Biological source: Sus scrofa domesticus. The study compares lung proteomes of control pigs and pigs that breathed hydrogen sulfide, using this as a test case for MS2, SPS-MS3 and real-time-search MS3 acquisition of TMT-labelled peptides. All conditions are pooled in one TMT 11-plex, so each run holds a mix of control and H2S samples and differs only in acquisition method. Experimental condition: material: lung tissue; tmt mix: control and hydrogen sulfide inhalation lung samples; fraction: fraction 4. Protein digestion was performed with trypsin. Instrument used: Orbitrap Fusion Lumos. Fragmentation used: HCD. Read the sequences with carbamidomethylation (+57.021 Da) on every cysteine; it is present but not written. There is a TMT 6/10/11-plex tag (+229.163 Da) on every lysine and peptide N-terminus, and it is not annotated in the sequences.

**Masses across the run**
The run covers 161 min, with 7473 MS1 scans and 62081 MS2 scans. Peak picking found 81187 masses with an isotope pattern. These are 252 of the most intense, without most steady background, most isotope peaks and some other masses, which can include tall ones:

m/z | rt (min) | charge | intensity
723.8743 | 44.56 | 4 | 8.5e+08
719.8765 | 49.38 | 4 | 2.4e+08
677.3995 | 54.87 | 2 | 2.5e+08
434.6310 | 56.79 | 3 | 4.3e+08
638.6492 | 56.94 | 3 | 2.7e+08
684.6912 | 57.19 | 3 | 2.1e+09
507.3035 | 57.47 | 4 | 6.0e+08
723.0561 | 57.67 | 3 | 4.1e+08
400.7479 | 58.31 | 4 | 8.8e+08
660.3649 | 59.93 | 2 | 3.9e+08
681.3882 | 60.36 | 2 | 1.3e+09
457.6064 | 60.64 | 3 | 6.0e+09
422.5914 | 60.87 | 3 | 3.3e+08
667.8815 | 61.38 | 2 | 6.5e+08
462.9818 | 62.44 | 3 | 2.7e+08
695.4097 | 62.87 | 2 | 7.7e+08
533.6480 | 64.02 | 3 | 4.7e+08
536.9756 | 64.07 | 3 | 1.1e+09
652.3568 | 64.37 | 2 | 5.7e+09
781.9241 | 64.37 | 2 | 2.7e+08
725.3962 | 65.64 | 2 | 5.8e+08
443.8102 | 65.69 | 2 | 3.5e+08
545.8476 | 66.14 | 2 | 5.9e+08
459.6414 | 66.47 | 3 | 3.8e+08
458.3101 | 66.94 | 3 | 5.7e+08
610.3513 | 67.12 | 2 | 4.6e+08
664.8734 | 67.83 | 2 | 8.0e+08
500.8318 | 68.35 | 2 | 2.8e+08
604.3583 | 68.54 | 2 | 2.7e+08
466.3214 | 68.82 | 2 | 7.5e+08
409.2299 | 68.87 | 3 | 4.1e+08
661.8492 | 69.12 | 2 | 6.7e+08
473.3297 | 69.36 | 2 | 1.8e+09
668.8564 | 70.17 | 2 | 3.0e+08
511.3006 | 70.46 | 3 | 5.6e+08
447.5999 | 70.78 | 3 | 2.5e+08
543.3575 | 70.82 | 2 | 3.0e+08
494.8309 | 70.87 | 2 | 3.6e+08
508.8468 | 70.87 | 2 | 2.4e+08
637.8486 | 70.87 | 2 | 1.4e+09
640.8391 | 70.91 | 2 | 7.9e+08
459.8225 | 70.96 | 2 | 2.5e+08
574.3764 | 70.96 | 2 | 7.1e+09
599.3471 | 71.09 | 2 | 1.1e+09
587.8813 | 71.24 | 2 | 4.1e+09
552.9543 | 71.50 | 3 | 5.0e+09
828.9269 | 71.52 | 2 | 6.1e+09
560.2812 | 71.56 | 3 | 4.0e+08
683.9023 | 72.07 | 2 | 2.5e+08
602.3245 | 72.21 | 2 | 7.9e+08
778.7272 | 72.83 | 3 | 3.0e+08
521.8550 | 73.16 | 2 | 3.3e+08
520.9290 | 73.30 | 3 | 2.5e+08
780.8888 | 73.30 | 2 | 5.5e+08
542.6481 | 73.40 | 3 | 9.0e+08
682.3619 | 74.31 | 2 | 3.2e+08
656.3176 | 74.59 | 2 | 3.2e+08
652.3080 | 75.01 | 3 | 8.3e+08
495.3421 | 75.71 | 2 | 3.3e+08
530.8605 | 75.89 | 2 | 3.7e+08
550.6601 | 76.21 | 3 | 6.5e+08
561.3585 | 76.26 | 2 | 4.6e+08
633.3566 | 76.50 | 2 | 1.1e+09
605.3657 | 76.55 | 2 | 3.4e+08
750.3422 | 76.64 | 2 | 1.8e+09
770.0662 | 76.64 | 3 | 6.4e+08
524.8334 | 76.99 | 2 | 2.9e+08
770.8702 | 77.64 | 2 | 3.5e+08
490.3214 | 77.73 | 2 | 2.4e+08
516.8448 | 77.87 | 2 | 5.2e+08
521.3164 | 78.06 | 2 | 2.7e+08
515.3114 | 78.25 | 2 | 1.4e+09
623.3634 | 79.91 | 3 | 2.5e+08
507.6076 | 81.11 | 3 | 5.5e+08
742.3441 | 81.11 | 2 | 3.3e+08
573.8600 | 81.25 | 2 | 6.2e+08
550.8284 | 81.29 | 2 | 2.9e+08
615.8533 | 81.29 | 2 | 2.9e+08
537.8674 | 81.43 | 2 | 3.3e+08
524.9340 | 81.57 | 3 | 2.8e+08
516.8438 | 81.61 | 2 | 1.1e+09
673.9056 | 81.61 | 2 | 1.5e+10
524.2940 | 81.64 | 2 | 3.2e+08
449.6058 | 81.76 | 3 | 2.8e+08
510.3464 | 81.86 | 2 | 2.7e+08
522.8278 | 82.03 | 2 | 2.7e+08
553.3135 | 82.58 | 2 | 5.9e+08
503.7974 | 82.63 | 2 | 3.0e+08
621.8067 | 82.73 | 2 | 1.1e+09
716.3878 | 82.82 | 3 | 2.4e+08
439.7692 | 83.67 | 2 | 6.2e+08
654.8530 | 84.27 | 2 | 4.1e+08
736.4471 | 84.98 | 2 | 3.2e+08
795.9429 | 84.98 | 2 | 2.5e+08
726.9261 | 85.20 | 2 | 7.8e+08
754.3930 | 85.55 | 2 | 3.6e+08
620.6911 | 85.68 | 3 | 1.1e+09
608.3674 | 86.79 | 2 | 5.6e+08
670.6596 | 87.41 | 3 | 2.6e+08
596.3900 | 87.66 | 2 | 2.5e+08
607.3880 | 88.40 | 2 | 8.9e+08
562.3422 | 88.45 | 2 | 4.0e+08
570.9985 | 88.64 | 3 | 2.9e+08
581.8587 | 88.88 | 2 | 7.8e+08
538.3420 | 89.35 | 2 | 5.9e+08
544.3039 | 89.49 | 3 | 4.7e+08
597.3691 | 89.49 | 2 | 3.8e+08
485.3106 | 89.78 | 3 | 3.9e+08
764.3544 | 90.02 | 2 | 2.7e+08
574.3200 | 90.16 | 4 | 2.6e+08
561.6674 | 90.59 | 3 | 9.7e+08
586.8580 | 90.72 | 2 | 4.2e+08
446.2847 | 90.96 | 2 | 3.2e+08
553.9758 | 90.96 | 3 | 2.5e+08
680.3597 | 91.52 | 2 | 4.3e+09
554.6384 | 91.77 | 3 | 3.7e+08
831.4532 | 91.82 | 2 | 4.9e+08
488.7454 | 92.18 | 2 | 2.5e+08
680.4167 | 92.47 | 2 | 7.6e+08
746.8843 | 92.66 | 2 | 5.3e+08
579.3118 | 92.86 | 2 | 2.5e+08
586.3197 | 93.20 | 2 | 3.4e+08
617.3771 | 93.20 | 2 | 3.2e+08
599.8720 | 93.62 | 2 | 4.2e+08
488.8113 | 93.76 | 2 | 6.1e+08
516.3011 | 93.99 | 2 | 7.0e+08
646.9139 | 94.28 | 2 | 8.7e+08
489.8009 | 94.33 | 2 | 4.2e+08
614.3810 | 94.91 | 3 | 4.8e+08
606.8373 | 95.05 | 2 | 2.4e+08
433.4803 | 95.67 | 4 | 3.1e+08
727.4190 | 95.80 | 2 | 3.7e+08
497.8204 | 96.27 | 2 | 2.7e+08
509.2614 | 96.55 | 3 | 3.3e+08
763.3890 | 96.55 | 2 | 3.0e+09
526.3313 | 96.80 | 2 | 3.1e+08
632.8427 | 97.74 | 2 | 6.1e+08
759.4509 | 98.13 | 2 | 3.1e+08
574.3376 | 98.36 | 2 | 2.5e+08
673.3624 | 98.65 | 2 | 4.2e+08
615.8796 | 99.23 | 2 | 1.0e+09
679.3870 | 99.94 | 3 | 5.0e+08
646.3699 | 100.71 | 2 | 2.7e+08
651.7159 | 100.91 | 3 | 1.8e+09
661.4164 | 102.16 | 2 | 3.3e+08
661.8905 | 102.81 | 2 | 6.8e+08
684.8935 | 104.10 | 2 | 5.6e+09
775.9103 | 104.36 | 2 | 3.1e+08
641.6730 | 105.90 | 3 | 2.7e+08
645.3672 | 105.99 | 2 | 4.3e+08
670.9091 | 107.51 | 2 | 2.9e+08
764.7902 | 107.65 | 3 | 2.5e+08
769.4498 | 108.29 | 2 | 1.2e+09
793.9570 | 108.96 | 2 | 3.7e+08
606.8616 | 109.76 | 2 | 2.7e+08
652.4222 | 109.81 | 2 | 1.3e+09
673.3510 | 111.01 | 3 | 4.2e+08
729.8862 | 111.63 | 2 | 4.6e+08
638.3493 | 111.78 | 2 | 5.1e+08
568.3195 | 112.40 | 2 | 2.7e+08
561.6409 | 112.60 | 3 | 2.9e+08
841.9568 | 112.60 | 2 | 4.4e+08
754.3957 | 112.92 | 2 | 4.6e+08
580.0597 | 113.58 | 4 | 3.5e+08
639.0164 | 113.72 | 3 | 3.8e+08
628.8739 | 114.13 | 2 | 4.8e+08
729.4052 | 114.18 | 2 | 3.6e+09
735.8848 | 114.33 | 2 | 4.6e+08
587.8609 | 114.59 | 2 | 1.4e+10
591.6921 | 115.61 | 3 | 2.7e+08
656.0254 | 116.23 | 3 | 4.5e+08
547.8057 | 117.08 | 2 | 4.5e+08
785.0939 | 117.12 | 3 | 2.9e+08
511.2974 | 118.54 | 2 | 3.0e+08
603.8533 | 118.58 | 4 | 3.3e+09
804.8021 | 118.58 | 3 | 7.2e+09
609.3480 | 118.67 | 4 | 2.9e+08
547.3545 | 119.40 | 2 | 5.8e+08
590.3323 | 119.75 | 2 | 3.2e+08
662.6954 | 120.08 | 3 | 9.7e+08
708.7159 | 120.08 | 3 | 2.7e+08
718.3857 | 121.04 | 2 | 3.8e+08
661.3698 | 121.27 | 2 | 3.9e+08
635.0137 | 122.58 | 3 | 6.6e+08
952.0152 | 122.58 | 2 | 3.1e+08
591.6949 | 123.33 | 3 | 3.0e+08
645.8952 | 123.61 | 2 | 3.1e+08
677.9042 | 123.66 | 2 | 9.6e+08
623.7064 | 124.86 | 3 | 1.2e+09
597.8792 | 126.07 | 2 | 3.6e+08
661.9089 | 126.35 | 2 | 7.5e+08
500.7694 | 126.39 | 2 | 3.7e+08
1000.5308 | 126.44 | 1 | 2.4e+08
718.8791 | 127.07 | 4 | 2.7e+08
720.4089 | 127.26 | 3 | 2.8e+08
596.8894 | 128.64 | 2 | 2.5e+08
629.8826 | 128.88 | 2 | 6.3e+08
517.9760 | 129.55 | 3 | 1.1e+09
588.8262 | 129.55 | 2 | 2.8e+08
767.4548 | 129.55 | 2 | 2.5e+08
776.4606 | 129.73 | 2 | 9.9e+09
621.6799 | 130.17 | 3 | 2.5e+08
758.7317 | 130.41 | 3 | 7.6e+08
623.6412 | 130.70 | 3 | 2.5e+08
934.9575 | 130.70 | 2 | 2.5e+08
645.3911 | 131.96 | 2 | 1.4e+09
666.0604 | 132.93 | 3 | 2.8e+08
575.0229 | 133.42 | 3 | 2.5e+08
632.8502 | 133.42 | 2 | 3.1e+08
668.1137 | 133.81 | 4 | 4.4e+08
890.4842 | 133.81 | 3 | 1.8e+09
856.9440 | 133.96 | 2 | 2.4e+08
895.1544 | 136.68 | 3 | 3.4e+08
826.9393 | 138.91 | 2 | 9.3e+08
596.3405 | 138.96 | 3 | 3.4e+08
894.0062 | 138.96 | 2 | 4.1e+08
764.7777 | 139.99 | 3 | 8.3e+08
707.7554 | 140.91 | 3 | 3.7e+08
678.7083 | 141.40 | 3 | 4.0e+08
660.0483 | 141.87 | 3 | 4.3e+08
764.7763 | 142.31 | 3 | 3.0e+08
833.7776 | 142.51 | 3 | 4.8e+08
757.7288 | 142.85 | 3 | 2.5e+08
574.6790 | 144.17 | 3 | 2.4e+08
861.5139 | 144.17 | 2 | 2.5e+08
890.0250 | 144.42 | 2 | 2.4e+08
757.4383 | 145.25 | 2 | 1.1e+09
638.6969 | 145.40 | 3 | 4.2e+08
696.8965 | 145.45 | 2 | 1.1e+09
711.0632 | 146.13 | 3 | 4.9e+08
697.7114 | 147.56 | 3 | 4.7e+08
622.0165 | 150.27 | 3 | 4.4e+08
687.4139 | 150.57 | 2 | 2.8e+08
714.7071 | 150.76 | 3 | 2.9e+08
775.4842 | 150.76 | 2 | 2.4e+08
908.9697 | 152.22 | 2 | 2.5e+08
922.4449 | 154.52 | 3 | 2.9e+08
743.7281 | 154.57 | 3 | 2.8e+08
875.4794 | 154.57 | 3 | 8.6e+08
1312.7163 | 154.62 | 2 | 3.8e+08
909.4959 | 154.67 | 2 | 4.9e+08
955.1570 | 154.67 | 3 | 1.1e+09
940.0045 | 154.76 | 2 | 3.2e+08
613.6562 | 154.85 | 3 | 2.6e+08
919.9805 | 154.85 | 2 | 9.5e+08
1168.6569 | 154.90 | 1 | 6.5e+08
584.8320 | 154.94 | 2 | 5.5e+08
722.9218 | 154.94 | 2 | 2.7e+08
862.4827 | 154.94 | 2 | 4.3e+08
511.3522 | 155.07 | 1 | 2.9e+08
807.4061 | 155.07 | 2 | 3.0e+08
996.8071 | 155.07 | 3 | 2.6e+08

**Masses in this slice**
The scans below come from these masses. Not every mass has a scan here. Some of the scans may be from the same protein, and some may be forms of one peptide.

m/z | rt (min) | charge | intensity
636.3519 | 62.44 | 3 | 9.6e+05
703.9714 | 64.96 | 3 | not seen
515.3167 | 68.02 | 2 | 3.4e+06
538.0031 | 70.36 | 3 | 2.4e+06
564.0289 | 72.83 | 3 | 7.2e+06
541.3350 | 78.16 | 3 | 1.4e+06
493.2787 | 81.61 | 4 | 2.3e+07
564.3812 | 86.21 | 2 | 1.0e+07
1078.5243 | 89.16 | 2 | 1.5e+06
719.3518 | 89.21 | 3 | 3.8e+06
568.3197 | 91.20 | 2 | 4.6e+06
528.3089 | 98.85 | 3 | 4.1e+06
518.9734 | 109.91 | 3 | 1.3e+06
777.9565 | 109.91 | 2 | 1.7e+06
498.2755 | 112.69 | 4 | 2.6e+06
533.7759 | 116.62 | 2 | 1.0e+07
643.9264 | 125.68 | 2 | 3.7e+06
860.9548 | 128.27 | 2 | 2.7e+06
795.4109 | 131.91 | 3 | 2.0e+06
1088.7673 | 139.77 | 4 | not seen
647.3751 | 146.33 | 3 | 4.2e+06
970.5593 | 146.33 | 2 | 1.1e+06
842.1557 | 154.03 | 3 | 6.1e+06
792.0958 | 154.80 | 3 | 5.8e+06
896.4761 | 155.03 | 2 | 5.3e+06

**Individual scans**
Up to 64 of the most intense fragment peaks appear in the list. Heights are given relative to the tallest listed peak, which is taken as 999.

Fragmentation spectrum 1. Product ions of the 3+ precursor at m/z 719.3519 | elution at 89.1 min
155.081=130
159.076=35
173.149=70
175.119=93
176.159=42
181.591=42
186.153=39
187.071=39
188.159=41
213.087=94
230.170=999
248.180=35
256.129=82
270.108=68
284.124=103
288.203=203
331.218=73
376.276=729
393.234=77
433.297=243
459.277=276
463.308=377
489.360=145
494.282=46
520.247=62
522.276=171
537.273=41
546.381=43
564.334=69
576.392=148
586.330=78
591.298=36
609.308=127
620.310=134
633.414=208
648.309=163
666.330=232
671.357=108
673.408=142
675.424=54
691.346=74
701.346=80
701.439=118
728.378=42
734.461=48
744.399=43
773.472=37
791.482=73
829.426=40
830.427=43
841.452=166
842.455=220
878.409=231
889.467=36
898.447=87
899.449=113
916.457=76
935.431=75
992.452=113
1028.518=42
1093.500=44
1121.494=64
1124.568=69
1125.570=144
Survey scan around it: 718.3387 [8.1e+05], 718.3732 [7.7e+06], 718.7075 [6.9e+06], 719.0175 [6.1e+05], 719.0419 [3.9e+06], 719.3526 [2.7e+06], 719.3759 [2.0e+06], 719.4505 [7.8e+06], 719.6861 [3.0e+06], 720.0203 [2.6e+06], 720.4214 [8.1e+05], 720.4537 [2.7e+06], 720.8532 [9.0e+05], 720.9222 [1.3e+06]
Ion assignments: 376.28: y1 +K | 489.36: y2 +L | 576.39: y3 +S | 633.41: y4 +G | 734.46: y5 +T | 791.48: y6 +G | 393.23: b1 +Y | 522.28: b2 +E | 609.31: b3 +S | 666.33: b4 +G | 878.41: b6 +PD | 935.43: b7 +G | 992.45: b8 +G | 1121.49: b9 +E | 773.47: y6-H2O | 591.30: b3-H2O | 494.28: a2 | 1093.50: a9 | 270.11: internal GPD | 230.17: intact tag
Top hit: YESGPDGGEEDGTGSLK
Reliability: 0.99
From: Kinesin light chain (A0A8D1FY73)
Probable second peptide in the scan: TQPDGTSIPGEPASPVSQR, charge 3, m/z 718.37; its peaks: 175.12: y1 | 459.28: b2 | 586.33: y5 | 671.36: b4 | 728.38: b5 | 744.40: y7 | 829.43: b6 | 841.45: y8 | 916.46: b7 | 1124.57: y11

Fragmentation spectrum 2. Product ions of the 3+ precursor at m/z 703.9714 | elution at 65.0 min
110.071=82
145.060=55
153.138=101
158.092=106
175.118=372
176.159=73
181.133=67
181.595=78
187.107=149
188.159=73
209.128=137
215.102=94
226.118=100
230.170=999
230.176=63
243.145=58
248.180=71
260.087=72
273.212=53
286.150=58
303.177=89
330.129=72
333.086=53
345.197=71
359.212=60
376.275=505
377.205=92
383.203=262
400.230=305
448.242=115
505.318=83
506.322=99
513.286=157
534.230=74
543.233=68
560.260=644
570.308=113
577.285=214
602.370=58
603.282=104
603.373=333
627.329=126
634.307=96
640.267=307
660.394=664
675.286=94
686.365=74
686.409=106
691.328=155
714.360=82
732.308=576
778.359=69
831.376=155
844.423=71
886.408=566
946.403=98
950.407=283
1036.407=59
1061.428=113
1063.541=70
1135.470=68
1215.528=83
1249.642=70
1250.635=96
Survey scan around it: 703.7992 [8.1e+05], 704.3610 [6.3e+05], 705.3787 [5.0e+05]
Ion assignments: 175.12: y1 +R | 303.18: y3 +GA | 400.23: y4 +P | 560.26: y5 +C | 675.29: y6 +D | 732.31: y7 +G | 831.38: y8 +V | 946.40: y9 +D | 1061.43: y10 +D | 377.21: b1 +M(ox) | 448.24: b2 +A | 577.29: b3 +E | 634.31: b4 +G | 691.33: b5 +G | 778.36: b6 +S | 950.41: b8 +GD | 158.09: y1-NH3 | 286.15: y3-NH3 | 383.20: y4-NH3 | 543.23: y5-NH3 | 513.29: b3-CH4SO | 570.31: b4-CH4SO | 627.33: b5-CH4SO | 714.36: b6-CH4SO | 886.41: b8-CH4SO | 1215.53: b11-CH4SO | 226.12: internal PGA | 260.09: internal SGD | 330.13: internal DVD | 333.09: internal GDC | 230.17: intact tag
Top hit: M(ox)AEGGSGDVDDVGDCPGAR
Reliability: 0.99
From: Armadillo repeat-containing X-linked protein 3 (ARMCX3, A0A287BGW5)

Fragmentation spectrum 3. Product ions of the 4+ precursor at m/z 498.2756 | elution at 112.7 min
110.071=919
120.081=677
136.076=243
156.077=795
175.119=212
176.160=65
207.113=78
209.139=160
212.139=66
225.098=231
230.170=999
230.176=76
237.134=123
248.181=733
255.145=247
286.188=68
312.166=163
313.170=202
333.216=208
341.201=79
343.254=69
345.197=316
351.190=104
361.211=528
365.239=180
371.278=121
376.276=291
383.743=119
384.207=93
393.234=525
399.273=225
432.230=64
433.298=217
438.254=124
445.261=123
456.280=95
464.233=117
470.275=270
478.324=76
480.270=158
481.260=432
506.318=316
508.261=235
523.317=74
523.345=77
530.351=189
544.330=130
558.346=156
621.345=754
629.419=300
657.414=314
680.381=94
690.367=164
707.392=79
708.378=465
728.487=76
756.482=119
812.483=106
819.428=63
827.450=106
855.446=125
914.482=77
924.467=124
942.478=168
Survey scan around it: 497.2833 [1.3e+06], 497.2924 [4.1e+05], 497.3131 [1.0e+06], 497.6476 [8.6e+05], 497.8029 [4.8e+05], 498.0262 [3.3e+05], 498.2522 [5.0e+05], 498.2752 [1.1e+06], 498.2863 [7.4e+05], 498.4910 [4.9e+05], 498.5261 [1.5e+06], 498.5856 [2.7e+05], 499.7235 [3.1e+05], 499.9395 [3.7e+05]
Ion assignments: nothing assigned
Top hit: no reliable match

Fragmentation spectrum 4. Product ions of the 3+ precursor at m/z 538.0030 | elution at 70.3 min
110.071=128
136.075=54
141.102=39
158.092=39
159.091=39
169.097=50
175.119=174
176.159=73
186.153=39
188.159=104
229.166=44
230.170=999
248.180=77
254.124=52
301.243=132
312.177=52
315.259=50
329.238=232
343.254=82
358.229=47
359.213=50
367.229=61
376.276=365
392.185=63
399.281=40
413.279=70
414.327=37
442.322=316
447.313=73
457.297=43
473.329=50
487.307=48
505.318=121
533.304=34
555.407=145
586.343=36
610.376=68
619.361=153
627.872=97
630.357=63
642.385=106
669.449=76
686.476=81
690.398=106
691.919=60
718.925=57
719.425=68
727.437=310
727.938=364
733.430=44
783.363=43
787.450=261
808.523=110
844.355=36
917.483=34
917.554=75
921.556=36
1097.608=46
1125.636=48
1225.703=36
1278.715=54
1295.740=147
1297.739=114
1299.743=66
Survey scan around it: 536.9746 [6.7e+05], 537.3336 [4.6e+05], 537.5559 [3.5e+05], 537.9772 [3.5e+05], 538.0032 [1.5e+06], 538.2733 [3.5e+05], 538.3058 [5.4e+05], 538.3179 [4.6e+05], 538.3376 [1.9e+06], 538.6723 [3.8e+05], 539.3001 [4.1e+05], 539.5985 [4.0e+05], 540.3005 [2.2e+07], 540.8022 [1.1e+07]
Ion assignments: 376.28: y1 +K | 505.32: y2 +E | 619.36: y3 +N | 690.40: y4 +A | 787.45: y5 +P | 642.39: y9++ | 329.24: b1 +V | 442.32: b2 +L | 555.41: b3 +L | 669.45: b4 +N | 413.28: b5++ +R | 487.31: y2-H2O | 808.52: b5-NH3 | 301.24: a1 | 414.33: a2 | 230.17: intact tag
Top hit: VLLNRPANEK
Reliability: 0.99
From: Iodotyrosine deiodinase 1 (A0A8D0YNB9)

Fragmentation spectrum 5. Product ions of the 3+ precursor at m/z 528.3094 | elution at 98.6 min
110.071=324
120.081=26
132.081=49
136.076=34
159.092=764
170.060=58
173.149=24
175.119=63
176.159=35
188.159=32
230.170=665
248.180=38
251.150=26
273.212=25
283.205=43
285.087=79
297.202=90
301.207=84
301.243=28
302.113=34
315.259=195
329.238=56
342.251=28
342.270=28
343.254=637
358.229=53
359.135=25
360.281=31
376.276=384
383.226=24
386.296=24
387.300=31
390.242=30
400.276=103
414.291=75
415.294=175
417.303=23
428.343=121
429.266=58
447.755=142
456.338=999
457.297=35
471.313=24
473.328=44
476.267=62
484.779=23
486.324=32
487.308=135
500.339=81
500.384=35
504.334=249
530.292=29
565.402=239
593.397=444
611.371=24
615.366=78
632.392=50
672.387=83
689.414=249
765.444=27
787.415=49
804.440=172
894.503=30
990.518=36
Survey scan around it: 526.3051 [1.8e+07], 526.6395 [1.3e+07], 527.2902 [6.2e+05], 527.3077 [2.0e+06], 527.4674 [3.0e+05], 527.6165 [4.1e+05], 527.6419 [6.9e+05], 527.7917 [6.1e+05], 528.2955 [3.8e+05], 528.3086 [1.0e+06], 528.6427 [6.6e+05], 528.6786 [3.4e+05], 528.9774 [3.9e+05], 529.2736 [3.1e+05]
Ion assignments: 376.28: y1 +K | 504.33: y2 +Q | 632.39: y3 +Q | 689.41: y4 +G | 804.44: y5 +D | 990.52: y6 +W | 343.25: b1 +L | 456.34: b2 +L | 593.40: b3 +H | 297.20: b3++ | 390.24: b4++ +W | 894.50: b5 +D | 447.76: b5++ | 476.27: b6++ +G | 486.32: y2-H2O | 487.31: y2-NH3 | 615.37: y3-NH3 | 672.39: y4-NH3 | 787.42: y5-NH3 | 315.26: a1 | 428.34: a2 | 565.40: a3 | 251.15: internal LH | 302.11: internal WD | 359.14: internal WDG | 110.07: imm(H) | 159.09: imm(W) | 230.17: intact tag
Top hit: LLHWDGQQK
Reliability: 0.99
From: FYVE, RhoGEF and PH domain containing 5 (FGD5, A0A4X1U953)

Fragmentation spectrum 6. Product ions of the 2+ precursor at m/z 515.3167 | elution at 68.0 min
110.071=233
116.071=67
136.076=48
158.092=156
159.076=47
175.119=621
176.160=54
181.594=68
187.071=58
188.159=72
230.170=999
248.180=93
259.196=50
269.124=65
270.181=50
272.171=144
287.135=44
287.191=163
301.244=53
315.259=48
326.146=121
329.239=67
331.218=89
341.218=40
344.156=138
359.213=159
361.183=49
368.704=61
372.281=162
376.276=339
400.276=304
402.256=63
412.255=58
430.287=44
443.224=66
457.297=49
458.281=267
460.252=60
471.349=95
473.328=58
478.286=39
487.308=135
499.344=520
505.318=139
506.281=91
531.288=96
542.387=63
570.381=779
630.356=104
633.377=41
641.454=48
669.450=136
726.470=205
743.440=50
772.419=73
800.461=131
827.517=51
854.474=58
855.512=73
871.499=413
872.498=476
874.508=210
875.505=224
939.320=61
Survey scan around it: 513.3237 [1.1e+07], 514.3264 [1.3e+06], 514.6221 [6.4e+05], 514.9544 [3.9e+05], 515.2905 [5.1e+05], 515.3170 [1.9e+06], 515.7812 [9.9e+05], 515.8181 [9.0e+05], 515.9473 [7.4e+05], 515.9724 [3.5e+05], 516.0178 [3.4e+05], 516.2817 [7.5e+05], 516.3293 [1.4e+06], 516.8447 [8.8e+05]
Ion assignments: 175.12: y1 +R | 361.18: y3 +GE | 460.25: y4 +V | 531.29: y5 +A | 630.36: y6 +V | 743.44: y7 +L | 287.19: b1 +G | 400.28: b2 +L | 499.34: b3 +V | 570.38: b4 +A | 669.45: b5 +V | 726.47: b6 +G | 855.51: b7 +E | 158.09: y1-NH3 | 287.14: y2-NH3 | 344.16: y3-NH3 | 443.22: y4-NH3 | 259.20: a1 | 372.28: a2 | 471.35: a3 | 542.39: a4 | 641.45: a5 | 827.52: a7 | 159.08: internal GE-CO | 187.07: internal GE | 270.18: internal VAV | 230.17: intact tag
Top hit: GLVAVGER
Reliability: 0.99
From: SON DNA binding protein (SON, A0A0B8RZ40)

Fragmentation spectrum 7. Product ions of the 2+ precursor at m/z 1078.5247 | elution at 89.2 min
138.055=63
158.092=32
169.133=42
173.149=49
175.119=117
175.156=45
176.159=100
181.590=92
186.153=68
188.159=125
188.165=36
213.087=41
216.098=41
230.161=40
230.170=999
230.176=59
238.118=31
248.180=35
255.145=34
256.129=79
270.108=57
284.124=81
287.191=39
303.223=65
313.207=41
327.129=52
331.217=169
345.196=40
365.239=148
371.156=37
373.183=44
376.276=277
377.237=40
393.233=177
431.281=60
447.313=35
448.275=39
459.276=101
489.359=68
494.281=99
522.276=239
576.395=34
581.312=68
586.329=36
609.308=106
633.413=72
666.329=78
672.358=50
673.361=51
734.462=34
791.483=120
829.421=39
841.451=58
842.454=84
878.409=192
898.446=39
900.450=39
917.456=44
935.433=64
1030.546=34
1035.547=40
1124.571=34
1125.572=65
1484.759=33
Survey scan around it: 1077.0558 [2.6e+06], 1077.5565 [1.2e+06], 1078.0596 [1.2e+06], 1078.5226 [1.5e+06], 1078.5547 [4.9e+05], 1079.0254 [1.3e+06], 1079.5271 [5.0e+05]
The same neutral mass as scan 1, in a different charge state and at about the same time. The peaks in common include scan 1's b6, b7, y1, y2, y3, y4, y5 and y6.
Ion assignments: 376.28: y1 +K | 489.36: y2 +L | 576.40: y3 +S | 633.41: y4 +G | 734.46: y5 +T | 791.48: y6 +G | 1035.55: y8 +ED | 393.23: b1 +Y | 522.28: b2 +E | 609.31: b3 +S | 666.33: b4 +G | 878.41: b6 +PD | 935.43: b7 +G | 365.24: a1 | 494.28: a2 | 581.31: a3 | 216.10: internal GTG | 270.11: internal GPD | 327.13: internal GPDG | 371.16: internal ESGP | 230.17: intact tag
Top hit: YESGPDGGEEDGTGSLK
Reliability: 0.99
From: Kinesin light chain (A0A8D1FY73)
Probable second peptide in the scan: TQPDGTSIPGEPASPVSQR, charge 2, m/z 1077.06; its peaks: 175.12: y1 | 459.28: b2 | 586.33: y5 | 673.36: y6 | 829.42: b6 | 841.45: y8 | 1124.57: y11

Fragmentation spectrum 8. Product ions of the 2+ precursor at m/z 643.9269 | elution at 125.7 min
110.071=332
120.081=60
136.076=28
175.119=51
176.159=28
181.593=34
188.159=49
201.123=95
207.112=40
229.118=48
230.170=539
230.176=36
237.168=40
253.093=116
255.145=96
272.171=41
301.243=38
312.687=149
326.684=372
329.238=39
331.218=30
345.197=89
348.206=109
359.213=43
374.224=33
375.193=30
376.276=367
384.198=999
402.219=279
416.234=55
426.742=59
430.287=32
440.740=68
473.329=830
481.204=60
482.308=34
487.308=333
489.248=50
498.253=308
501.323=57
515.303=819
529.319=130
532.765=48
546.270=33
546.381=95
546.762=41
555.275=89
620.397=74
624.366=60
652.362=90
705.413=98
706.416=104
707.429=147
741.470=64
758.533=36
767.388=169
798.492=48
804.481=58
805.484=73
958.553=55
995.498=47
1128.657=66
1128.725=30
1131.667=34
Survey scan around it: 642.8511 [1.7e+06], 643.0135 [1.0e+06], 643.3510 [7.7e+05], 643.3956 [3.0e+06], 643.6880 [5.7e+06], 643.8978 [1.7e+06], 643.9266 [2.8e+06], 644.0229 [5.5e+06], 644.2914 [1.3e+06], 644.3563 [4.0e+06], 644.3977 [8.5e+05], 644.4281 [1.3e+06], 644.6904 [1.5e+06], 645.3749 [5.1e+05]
Ion assignments: 376.28: y1 +K | 546.38: y3 +GL | 758.53: y5 +LV | 359.21: b1 +E | 416.23: b2 +G | 529.32: b3 +L | 741.47: b5 +LV | 798.49: b6 +G | 331.22: a1 | 501.32: a3 | 230.17: intact tag
Top hit: EGLLVGLK
Reliability: 0.90
From: Intraflagellar transport protein 122 homolog (IFT122, A0A4X1UEI0)

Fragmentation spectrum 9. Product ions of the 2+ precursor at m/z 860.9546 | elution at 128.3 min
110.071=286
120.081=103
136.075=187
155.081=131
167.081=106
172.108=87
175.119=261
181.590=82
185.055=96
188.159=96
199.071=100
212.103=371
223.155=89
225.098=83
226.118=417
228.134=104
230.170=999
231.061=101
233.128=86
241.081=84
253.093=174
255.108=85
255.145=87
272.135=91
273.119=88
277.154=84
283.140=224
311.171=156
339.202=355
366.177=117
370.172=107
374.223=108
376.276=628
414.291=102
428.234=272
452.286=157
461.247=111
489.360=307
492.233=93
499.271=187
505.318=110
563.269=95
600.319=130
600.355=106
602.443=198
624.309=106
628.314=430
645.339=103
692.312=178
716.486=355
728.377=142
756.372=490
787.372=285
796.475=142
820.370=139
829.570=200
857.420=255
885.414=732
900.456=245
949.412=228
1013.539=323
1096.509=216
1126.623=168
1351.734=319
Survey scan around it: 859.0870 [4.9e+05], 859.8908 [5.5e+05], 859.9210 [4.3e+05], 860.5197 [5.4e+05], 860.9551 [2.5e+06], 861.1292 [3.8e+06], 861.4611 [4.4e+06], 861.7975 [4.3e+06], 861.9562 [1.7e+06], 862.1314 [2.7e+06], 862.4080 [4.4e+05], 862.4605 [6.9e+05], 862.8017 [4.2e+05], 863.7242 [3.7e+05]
Ion assignments: nothing assigned
Top hit: no confident match
Part of the spectrum fits: M(ox)DAEQEPNVQLDHLNLLK, charge 3, m/z 861.13; its peaks: 376.28: y1 | 489.36: y2 | 492.23: b2 | 563.27: b3 | 602.44: y3 | 692.31: b4 | 716.49: y4 | 820.37: b5 | 829.57: y5 | 949.41: b6

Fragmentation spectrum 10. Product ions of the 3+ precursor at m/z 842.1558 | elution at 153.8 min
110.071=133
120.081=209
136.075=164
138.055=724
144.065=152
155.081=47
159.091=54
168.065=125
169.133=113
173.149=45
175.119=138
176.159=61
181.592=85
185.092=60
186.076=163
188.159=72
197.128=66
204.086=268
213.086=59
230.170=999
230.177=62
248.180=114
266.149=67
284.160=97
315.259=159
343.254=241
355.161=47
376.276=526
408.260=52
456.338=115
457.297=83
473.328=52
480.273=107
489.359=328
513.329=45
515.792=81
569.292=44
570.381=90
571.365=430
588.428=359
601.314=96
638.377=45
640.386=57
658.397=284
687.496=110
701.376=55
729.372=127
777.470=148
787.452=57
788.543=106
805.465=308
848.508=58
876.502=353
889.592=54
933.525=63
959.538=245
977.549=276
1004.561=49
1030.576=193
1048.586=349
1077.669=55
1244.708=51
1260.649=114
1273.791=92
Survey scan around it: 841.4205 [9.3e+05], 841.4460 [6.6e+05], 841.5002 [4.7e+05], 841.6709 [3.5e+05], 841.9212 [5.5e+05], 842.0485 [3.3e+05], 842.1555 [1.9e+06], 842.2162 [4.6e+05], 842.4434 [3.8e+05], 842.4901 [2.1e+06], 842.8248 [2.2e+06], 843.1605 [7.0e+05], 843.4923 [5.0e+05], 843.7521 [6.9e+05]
Ion assignments: nothing assigned
Top hit: none found

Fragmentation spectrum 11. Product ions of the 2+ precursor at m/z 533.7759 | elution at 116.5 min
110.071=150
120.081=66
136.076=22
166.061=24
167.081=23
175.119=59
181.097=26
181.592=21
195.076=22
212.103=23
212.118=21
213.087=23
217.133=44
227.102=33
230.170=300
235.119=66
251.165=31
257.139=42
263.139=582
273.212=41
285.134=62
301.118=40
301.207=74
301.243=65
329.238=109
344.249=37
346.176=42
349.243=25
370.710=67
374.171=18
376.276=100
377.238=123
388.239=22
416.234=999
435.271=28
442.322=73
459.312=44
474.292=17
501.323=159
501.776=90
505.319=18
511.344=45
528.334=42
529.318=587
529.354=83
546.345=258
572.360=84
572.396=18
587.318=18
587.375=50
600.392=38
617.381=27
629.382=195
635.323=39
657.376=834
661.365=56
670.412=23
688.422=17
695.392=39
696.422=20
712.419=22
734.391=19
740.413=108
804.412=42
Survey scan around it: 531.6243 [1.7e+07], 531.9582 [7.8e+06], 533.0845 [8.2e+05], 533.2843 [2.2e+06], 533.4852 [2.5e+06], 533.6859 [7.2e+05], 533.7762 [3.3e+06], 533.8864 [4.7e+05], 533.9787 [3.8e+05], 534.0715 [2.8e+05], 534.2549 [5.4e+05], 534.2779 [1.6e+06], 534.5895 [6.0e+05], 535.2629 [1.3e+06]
Ion assignments: 263.14: y2 +PF | 301.21: b1 +A | 416.23: b2 +D | 529.32: b3 +I | 657.38: b4 +Q | 804.41: b5 +M(ox) | 346.18: y3-CH4SO | 587.32: y5-CH4SO | 740.41: b5-CH4SO | 273.21: a1 | 388.24: a2 | 501.32: a3 | 629.38: a4 | 501.78: prec-CH4SO++ | 120.08: imm(F) | 230.17: intact tag
Top hit: ADIQM(ox)PF
Reliability: 0.90
From: CD166 antigen (A0A8D1RE87)

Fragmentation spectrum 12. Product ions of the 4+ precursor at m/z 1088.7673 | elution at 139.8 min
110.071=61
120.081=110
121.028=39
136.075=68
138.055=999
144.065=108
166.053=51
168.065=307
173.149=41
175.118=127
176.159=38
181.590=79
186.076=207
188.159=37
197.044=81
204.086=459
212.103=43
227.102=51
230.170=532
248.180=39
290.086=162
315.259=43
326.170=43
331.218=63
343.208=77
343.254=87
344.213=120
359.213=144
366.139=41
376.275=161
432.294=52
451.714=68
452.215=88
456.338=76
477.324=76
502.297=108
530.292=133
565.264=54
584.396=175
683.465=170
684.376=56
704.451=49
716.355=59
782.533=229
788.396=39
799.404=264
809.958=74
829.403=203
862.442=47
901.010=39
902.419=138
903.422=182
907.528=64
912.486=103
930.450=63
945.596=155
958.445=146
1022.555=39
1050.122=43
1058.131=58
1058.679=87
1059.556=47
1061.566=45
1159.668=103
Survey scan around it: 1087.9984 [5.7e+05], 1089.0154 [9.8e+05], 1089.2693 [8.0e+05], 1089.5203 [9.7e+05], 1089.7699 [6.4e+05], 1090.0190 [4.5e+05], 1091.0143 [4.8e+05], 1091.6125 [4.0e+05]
Ion assignments: 175.12: y1 +R | 343.21: y3 +PA | 862.44: y8 | 359.21: b1 +E | 684.38: b4 +PLD | 799.40: b5 +D | 912.49: b6 +L | 1059.56: b7 +F | 788.40: y7-NH3 | 331.22: a1 | 110.07: imm(H) | 120.08: imm(F) | 136.08: imm(Y) | 230.17: intact tag
Top hit: EPLDDLFPNDDDDPGQGIQQQHSSAAAAAQQGGYEIPAR at M+1
Reliability: 0.60
From: Kinesin light chain (A0A8D1FY73), if the peptide is right

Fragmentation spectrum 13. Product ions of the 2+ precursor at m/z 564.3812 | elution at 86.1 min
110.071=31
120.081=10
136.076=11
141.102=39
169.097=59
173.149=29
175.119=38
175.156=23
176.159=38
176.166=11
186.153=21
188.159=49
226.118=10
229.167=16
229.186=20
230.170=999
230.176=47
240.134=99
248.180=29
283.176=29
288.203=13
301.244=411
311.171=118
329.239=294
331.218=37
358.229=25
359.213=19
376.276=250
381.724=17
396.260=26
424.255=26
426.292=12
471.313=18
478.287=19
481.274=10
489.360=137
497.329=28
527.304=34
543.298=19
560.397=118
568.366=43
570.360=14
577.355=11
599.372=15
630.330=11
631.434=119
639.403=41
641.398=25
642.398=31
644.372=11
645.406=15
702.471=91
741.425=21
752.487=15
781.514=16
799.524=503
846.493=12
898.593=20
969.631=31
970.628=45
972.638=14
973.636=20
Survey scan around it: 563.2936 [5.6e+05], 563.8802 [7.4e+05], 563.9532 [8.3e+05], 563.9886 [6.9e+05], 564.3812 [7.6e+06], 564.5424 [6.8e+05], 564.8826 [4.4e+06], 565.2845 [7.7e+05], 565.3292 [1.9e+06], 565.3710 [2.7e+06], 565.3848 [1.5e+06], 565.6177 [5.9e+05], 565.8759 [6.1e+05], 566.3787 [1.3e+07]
Ion assignments: 376.28: y1 +K | 489.36: y2 +L | 560.40: y3 +A | 631.43: y4 +A | 702.47: y5 +A | 799.52: y6 +P | 329.24: b1 +V | 426.29: b2 +P | 497.33: b3 +A | 568.37: b4 +A | 639.40: b5 +A | 752.49: b6 +L | 301.24: a1 | 141.10: internal PA-CO | 169.10: internal PA | 240.13: internal PAA | 311.17: internal PAAA | 424.26: internal PAAAL | 230.17: intact tag
Top hit: VPAAALK
Reliability: 0.99
From: a variant or close relative of Pyrroline-5-carboxylate reductase (A0A480MHV6)

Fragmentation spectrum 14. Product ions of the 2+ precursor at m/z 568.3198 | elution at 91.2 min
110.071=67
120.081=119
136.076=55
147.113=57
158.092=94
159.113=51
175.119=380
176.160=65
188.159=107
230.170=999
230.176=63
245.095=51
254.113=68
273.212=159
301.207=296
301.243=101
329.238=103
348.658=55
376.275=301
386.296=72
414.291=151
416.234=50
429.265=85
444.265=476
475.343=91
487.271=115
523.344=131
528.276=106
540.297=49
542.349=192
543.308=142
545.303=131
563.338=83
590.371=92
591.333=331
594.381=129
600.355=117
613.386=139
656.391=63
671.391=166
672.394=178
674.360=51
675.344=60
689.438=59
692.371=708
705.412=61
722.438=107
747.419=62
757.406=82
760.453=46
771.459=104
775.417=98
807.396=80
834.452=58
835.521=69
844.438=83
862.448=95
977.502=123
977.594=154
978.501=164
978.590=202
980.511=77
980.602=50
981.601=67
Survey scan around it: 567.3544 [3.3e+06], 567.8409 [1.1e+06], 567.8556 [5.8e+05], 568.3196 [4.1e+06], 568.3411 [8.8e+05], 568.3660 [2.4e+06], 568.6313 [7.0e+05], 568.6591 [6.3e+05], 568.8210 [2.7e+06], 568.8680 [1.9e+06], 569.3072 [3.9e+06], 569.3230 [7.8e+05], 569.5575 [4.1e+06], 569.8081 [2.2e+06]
Ion assignments: 175.12: y1 +R | 545.30: y5 | 692.37: y6 +F | 807.40: y7 +D | 329.24: b1 +V | 444.27: b2 +D | 591.33: b3 +F | 775.42: b5 +PS | 862.45: b6 +S | 158.09: y1-NH3 | 528.28: y5-NH3 | 674.36: y6-H2O | 675.34: y6-NH3 | 757.41: b5-H2O | 844.44: b6-H2O | 301.24: a1 | 563.34: a3 | 747.42: a5 | 834.45: a6 | 120.08: imm(F) | 230.17: intact tag
Top hit: VDFPSSVR
Reliability: 0.99
From: Activator 1 subunit 5 (A0A8D1J8T1)

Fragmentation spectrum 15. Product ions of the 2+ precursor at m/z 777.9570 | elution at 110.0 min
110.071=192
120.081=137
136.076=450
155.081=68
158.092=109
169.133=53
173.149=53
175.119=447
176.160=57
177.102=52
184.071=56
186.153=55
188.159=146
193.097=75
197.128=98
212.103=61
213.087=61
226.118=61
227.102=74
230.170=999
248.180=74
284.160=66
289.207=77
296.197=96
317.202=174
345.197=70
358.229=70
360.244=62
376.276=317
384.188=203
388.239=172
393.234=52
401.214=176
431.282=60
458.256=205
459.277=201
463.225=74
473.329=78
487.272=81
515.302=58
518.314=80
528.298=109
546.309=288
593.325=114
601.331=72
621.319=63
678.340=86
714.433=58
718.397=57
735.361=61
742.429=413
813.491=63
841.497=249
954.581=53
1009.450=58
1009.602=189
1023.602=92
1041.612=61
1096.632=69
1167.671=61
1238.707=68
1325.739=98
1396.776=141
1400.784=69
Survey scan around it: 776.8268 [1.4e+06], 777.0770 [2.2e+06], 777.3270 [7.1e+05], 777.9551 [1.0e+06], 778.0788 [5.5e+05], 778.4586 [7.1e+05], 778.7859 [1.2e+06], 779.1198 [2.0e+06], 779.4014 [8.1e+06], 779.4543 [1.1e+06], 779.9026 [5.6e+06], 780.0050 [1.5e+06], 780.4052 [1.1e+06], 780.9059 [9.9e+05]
Ion assignments: 175.12: y1 +R | 401.21: y3 +PE | 601.33: y5 +SI | 1009.60: y9 | 1096.63: y10 +S | 1167.67: y11 +A | 1238.71: y12 +A | 317.20: b1 +S | 388.24: b2 +A | 459.28: b3 +A | 546.31: b4 +S | 742.43: b6 +PV | 841.50: b7 +V | 954.58: b8 +I | 1041.61: b9 +S | 158.09: y1-NH3 | 384.19: y3-NH3 | 528.30: b4-H2O | 1023.60: b9-H2O | 289.21: a1 | 360.24: a2 | 431.28: a3 | 518.31: a4 | 714.43: a6 | 169.13: internal PV-CO | 197.13: internal PV | 227.10: internal PE | 284.16: internal SPV | 296.20: internal PVV | 230.17: intact tag
Top hit: SAASPVVISIPER
Reliability: 0.99
From: SON DNA binding protein (SON, A0A0B8RZ40)

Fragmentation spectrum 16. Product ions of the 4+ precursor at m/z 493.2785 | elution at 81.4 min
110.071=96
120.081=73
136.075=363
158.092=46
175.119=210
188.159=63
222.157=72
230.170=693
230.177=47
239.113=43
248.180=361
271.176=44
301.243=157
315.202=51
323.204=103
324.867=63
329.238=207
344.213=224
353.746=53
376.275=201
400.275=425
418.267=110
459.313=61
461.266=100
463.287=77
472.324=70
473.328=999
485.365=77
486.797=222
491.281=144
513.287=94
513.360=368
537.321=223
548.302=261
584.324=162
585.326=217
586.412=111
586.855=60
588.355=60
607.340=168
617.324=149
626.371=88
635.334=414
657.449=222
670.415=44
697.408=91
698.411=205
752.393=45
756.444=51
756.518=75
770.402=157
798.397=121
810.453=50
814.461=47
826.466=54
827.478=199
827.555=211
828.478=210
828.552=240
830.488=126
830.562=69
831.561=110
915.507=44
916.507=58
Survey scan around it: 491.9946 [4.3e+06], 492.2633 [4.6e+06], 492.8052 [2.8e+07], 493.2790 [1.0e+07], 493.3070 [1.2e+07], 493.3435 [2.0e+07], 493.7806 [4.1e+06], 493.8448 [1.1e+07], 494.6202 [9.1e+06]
Ion assignments: nothing assigned
Top hit: no confident match

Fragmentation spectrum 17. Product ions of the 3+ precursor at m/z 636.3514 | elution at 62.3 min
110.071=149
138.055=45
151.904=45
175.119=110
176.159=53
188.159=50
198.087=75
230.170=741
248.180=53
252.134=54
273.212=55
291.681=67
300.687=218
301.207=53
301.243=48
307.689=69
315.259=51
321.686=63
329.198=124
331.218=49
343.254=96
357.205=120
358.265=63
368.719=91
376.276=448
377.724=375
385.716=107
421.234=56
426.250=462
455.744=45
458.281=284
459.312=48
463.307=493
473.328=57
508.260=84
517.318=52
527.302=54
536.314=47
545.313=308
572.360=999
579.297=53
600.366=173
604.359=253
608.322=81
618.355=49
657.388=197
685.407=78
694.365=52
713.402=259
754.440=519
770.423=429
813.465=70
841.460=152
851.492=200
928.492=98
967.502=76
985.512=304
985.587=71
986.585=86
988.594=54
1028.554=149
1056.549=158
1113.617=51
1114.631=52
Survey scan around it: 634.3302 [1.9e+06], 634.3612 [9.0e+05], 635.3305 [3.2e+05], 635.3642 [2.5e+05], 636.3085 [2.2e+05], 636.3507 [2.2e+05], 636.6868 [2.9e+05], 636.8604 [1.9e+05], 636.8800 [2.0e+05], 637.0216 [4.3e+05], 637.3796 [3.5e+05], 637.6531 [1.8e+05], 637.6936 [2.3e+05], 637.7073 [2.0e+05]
Ion assignments: 376.28: y1 +K | 463.31: y2 +S | 600.37: y3 +H | 300.69: y3++ | 657.39: y4 +G | 329.20: y4++ | 754.44: y5 +P | 377.72: y5++ | 851.49: y6 +P | 426.25: y6++ | 343.25: b1 +L | 458.28: b2 +D | 545.31: b3 +S | 713.40: b5 +PA | 770.42: b6 +G | 841.46: b7 +A | 928.49: b8 +S | 985.51: b9 +G | 1056.55: b10 +A | 358.27: y1-H2O | 291.68: y3-H2O++ | 368.72: y5-H2O++ | 527.30: b3-H2O | 967.50: b9-H2O | 315.26: a1 | 517.32: a3 | 685.41: a5 | 813.47: a7 | 1028.55: a10 | 252.13: internal PPG | 110.07: imm(H) | 230.17: intact tag
Top hit: LDSPAGASGAPPGHSK
Reliability: 0.99
From: Pyrroline-5-carboxylate reductase (A0A480MHV6)

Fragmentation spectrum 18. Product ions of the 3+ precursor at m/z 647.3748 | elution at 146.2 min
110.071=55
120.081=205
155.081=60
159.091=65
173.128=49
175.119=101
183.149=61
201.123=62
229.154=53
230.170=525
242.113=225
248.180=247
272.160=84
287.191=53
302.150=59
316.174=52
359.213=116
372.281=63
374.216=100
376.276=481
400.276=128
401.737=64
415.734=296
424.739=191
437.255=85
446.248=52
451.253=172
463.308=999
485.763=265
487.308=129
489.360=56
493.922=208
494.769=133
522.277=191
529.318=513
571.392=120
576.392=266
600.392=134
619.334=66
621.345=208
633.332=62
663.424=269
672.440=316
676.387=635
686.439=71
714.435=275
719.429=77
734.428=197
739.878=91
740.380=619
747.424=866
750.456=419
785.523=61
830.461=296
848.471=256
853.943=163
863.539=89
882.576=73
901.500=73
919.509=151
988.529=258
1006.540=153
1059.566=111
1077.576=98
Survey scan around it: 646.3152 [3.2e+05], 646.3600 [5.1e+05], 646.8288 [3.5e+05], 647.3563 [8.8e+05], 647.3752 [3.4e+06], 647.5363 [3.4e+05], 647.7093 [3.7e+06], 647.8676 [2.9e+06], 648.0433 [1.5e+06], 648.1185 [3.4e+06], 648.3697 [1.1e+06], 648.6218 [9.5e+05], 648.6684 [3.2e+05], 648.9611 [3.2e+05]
Ion assignments: 376.28: y1 +K | 463.31: y2 +S | 576.39: y3 +I | 663.42: y4 +S | 750.46: y5 +S | 863.54: y6 +L | 287.19: b1 +G | 400.28: b2 +I | 529.32: b3 +E | 676.39: b4 +F | 747.42: b5 +A | 848.47: b6 +T | 919.51: b7 +A | 1006.54: b8 +S | 1077.58: b9 +A | 830.46: b6-H2O | 901.50: b7-H2O | 988.53: b8-H2O | 1059.57: b9-H2O | 372.28: a2 | 719.43: a5 | 173.13: internal LS-CO | 201.12: internal LS | 272.16: internal SAL | 120.08: imm(F) | 230.17: intact tag
Top hit: GIEFATASALSSISK
Reliability: 0.99
From: SON DNA binding protein (SON, A0A0B8RZ40)

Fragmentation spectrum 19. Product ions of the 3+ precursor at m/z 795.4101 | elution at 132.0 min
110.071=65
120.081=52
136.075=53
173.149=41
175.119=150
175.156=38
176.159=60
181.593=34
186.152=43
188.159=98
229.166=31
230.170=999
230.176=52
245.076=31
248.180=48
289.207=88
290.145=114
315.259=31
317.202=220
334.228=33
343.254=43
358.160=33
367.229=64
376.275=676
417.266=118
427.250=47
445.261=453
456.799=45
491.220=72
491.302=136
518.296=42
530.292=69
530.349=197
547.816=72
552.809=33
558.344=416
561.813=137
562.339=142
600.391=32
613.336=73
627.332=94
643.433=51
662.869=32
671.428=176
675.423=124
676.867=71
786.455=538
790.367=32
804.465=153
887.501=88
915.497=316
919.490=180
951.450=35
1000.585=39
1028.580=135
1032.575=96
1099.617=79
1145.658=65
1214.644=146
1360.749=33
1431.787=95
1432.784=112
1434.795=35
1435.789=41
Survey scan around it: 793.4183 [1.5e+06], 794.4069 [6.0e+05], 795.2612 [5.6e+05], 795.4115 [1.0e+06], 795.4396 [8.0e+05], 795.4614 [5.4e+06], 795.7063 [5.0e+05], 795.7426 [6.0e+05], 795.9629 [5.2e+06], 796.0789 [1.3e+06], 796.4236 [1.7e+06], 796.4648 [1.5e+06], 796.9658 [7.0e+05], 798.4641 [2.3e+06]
Ion assignments: 175.12: y1 +R | 290.15: y2 +D | 790.37: y7 | 518.30: b5++ | 561.81: b6++ +S | 627.33: b7++ +M | 676.87: b8++ +V | 552.81: b6-H2O++ | 317.20: a1 | 120.08: imm(F) | 230.17: intact tag
Top hit: DKEFGSMVLELNASDDR
Reliability: 0.90
From: Activator 1 subunit 5 (A0A8D1J8T1)
Probable second peptide in the scan: SQLIDELADK, charge 2, m/z 795.46; its peaks: 376.28: y1 | 445.26: b2 | 491.30: y2 | 558.34: b3 | 562.34: y3 | 671.43: b4 | 675.42: y4 | 786.46: b5 | 804.47: y5 | 915.50: b6 | 919.49: y6 | 1028.58: b7 | 1032.58: y7 | 1099.62: b8 | 1145.66: y8 | 1214.64: b9

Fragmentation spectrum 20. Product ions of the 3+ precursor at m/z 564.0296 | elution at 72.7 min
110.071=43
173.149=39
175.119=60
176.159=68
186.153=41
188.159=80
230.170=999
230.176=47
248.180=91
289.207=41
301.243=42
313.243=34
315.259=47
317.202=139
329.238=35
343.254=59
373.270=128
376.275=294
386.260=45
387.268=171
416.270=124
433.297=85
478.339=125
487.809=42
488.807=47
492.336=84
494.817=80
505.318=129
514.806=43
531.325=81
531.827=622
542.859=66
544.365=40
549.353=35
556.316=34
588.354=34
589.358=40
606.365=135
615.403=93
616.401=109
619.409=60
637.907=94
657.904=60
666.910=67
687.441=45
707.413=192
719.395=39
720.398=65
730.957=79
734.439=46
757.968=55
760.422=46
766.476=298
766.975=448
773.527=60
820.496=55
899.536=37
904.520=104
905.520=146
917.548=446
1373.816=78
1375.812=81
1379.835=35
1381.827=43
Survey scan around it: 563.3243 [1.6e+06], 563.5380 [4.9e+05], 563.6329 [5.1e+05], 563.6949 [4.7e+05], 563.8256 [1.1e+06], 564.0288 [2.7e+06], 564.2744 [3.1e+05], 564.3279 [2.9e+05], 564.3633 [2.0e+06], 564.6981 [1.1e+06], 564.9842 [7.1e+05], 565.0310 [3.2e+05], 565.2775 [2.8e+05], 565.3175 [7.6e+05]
Ion assignments: 376.28: y1 +K | 505.32: y2 +E | 606.37: y3 +T | 707.41: y4 +T | 820.50: y5 +L | 917.55: y6 +P | 637.91: y7++ +K | 687.44: y8++ +V | 317.20: b1 +S | 416.27: b2 +V | 773.53: b3 +K | 387.27: b3++ | 492.34: b5++ +PL | 542.86: b6++ +T | 657.90: b8++ +TE | 588.35: y3-H2O | 899.54: y6-H2O | 289.21: a1 | 230.17: intact tag
Top hit: SVKPLTTEK
Reliability: 0.99
From: Small ArfGAP 1 (A0A8D1J4U6)

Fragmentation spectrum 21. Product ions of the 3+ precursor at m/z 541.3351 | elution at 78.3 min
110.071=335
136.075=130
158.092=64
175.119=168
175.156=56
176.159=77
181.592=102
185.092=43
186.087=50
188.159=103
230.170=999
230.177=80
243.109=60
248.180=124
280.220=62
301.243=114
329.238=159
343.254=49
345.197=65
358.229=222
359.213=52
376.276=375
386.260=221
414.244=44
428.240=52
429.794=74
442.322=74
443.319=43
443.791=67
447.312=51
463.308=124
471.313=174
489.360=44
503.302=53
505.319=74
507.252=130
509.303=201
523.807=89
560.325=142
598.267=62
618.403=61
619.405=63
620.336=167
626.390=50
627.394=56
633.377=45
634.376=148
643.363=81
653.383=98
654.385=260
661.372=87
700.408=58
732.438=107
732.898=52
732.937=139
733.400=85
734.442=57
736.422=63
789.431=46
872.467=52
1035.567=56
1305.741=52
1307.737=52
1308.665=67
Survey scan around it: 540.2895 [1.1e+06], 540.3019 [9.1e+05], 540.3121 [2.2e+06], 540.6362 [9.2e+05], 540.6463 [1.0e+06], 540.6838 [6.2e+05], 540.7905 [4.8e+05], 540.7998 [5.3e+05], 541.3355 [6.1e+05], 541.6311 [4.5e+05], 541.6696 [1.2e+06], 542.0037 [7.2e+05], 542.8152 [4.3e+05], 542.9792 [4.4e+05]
Ion assignments: 376.28: y1 +K | 463.31: y2 +S | 736.42: y4 +CI | 1035.57: y7 +LGE | 443.79: b4++ | 523.81: b5++ +C | 230.17: intact tag
Top hit: KLGECISK
Reliability: 0.85
Next best: DKALCSLK (prob. 0.05)
Another sequence also explains some of the peaks.
From: CD166 antigen (A0A8D1RE87)

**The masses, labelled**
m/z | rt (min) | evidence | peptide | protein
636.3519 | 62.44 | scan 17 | LDSPAGASGAPPGHSK | Pyrroline-5-carboxylate reductase (A0A480MHV6)
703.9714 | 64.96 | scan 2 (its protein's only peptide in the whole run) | M(ox)AEGGSGDVDDVGDCPGAR | ARMCX3 (rests on one peptide)
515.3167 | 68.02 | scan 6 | GLVAVGER | SON
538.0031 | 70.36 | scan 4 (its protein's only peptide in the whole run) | VLLNRPANEK | Iodotyrosine deiodinase 1 (A0A8D0YNB9) (rests on one peptide)
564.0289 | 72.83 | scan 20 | SVKPLTTEK | Small ArfGAP 1 (A0A8D1J4U6)
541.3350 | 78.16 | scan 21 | KLGECISK | CD166 antigen (A0A8D1RE87)
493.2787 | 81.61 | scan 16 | unlabelled | -
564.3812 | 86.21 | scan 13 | VPAAALK | a variant or close relative of Pyrroline-5-carboxylate reductase (A0A480MHV6)
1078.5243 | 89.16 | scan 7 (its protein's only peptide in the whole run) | YESGPDGGEEDGTGSLK | Kinesin light chain (A0A8D1FY73) (rests on one peptide)
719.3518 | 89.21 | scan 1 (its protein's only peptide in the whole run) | YESGPDGGEEDGTGSLK | Kinesin light chain (A0A8D1FY73) (rests on one peptide)
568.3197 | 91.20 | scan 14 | VDFPSSVR | Activator 1 subunit 5 (A0A8D1J8T1)
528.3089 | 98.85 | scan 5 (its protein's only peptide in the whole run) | LLHWDGQQK | FGD5 (rests on one peptide)
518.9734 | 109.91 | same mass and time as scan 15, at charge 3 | SAASPVVISIPER | SON
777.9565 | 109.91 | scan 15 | SAASPVVISIPER | SON
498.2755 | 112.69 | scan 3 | unlabelled | -
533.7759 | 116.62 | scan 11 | ADIQM(ox)PF | CD166 antigen (A0A8D1RE87)
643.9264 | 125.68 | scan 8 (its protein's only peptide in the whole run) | EGLLVGLK | IFT122 (rests on one peptide)
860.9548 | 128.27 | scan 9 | unlabelled | -
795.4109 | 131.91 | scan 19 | DKEFGSMVLELNASDDR | Activator 1 subunit 5 (A0A8D1J8T1)
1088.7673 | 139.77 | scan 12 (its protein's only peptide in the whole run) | EPLDDLFPNDDDDPGQGIQQQHSSAAAAAQQGGYEIPAR at M+1 (uncertain) | Kinesin light chain (A0A8D1FY73), if the peptide is right (rests on one peptide)
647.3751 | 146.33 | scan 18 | GIEFATASALSSISK | SON
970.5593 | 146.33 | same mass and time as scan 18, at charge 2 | GIEFATASALSSISK | SON
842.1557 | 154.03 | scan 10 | unlabelled | -
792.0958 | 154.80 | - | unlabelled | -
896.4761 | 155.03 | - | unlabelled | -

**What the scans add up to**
- Scans 6, 15 and 18: 3 peptides of SON DNA binding protein (SON, A0A0B8RZ40). These scans cover residues 1530-1544, 1685-1697 and 2263-2270 of its 2377 residues.
- Scans 11 and 21: 2 peptides of CD166 antigen (A0A8D1RE87). These scans cover residues 152-159 and 211-217 of its 582 residues.
- Scans 13 and 17: 2 peptides of Pyrroline-5-carboxylate reductase (A0A480MHV6) or of its close relatives.
- Scans 14 and 19: 2 peptides of Activator 1 subunit 5 (A0A8D1J8T1). These scans cover residues 80-96 and 291-298 of its 340 residues.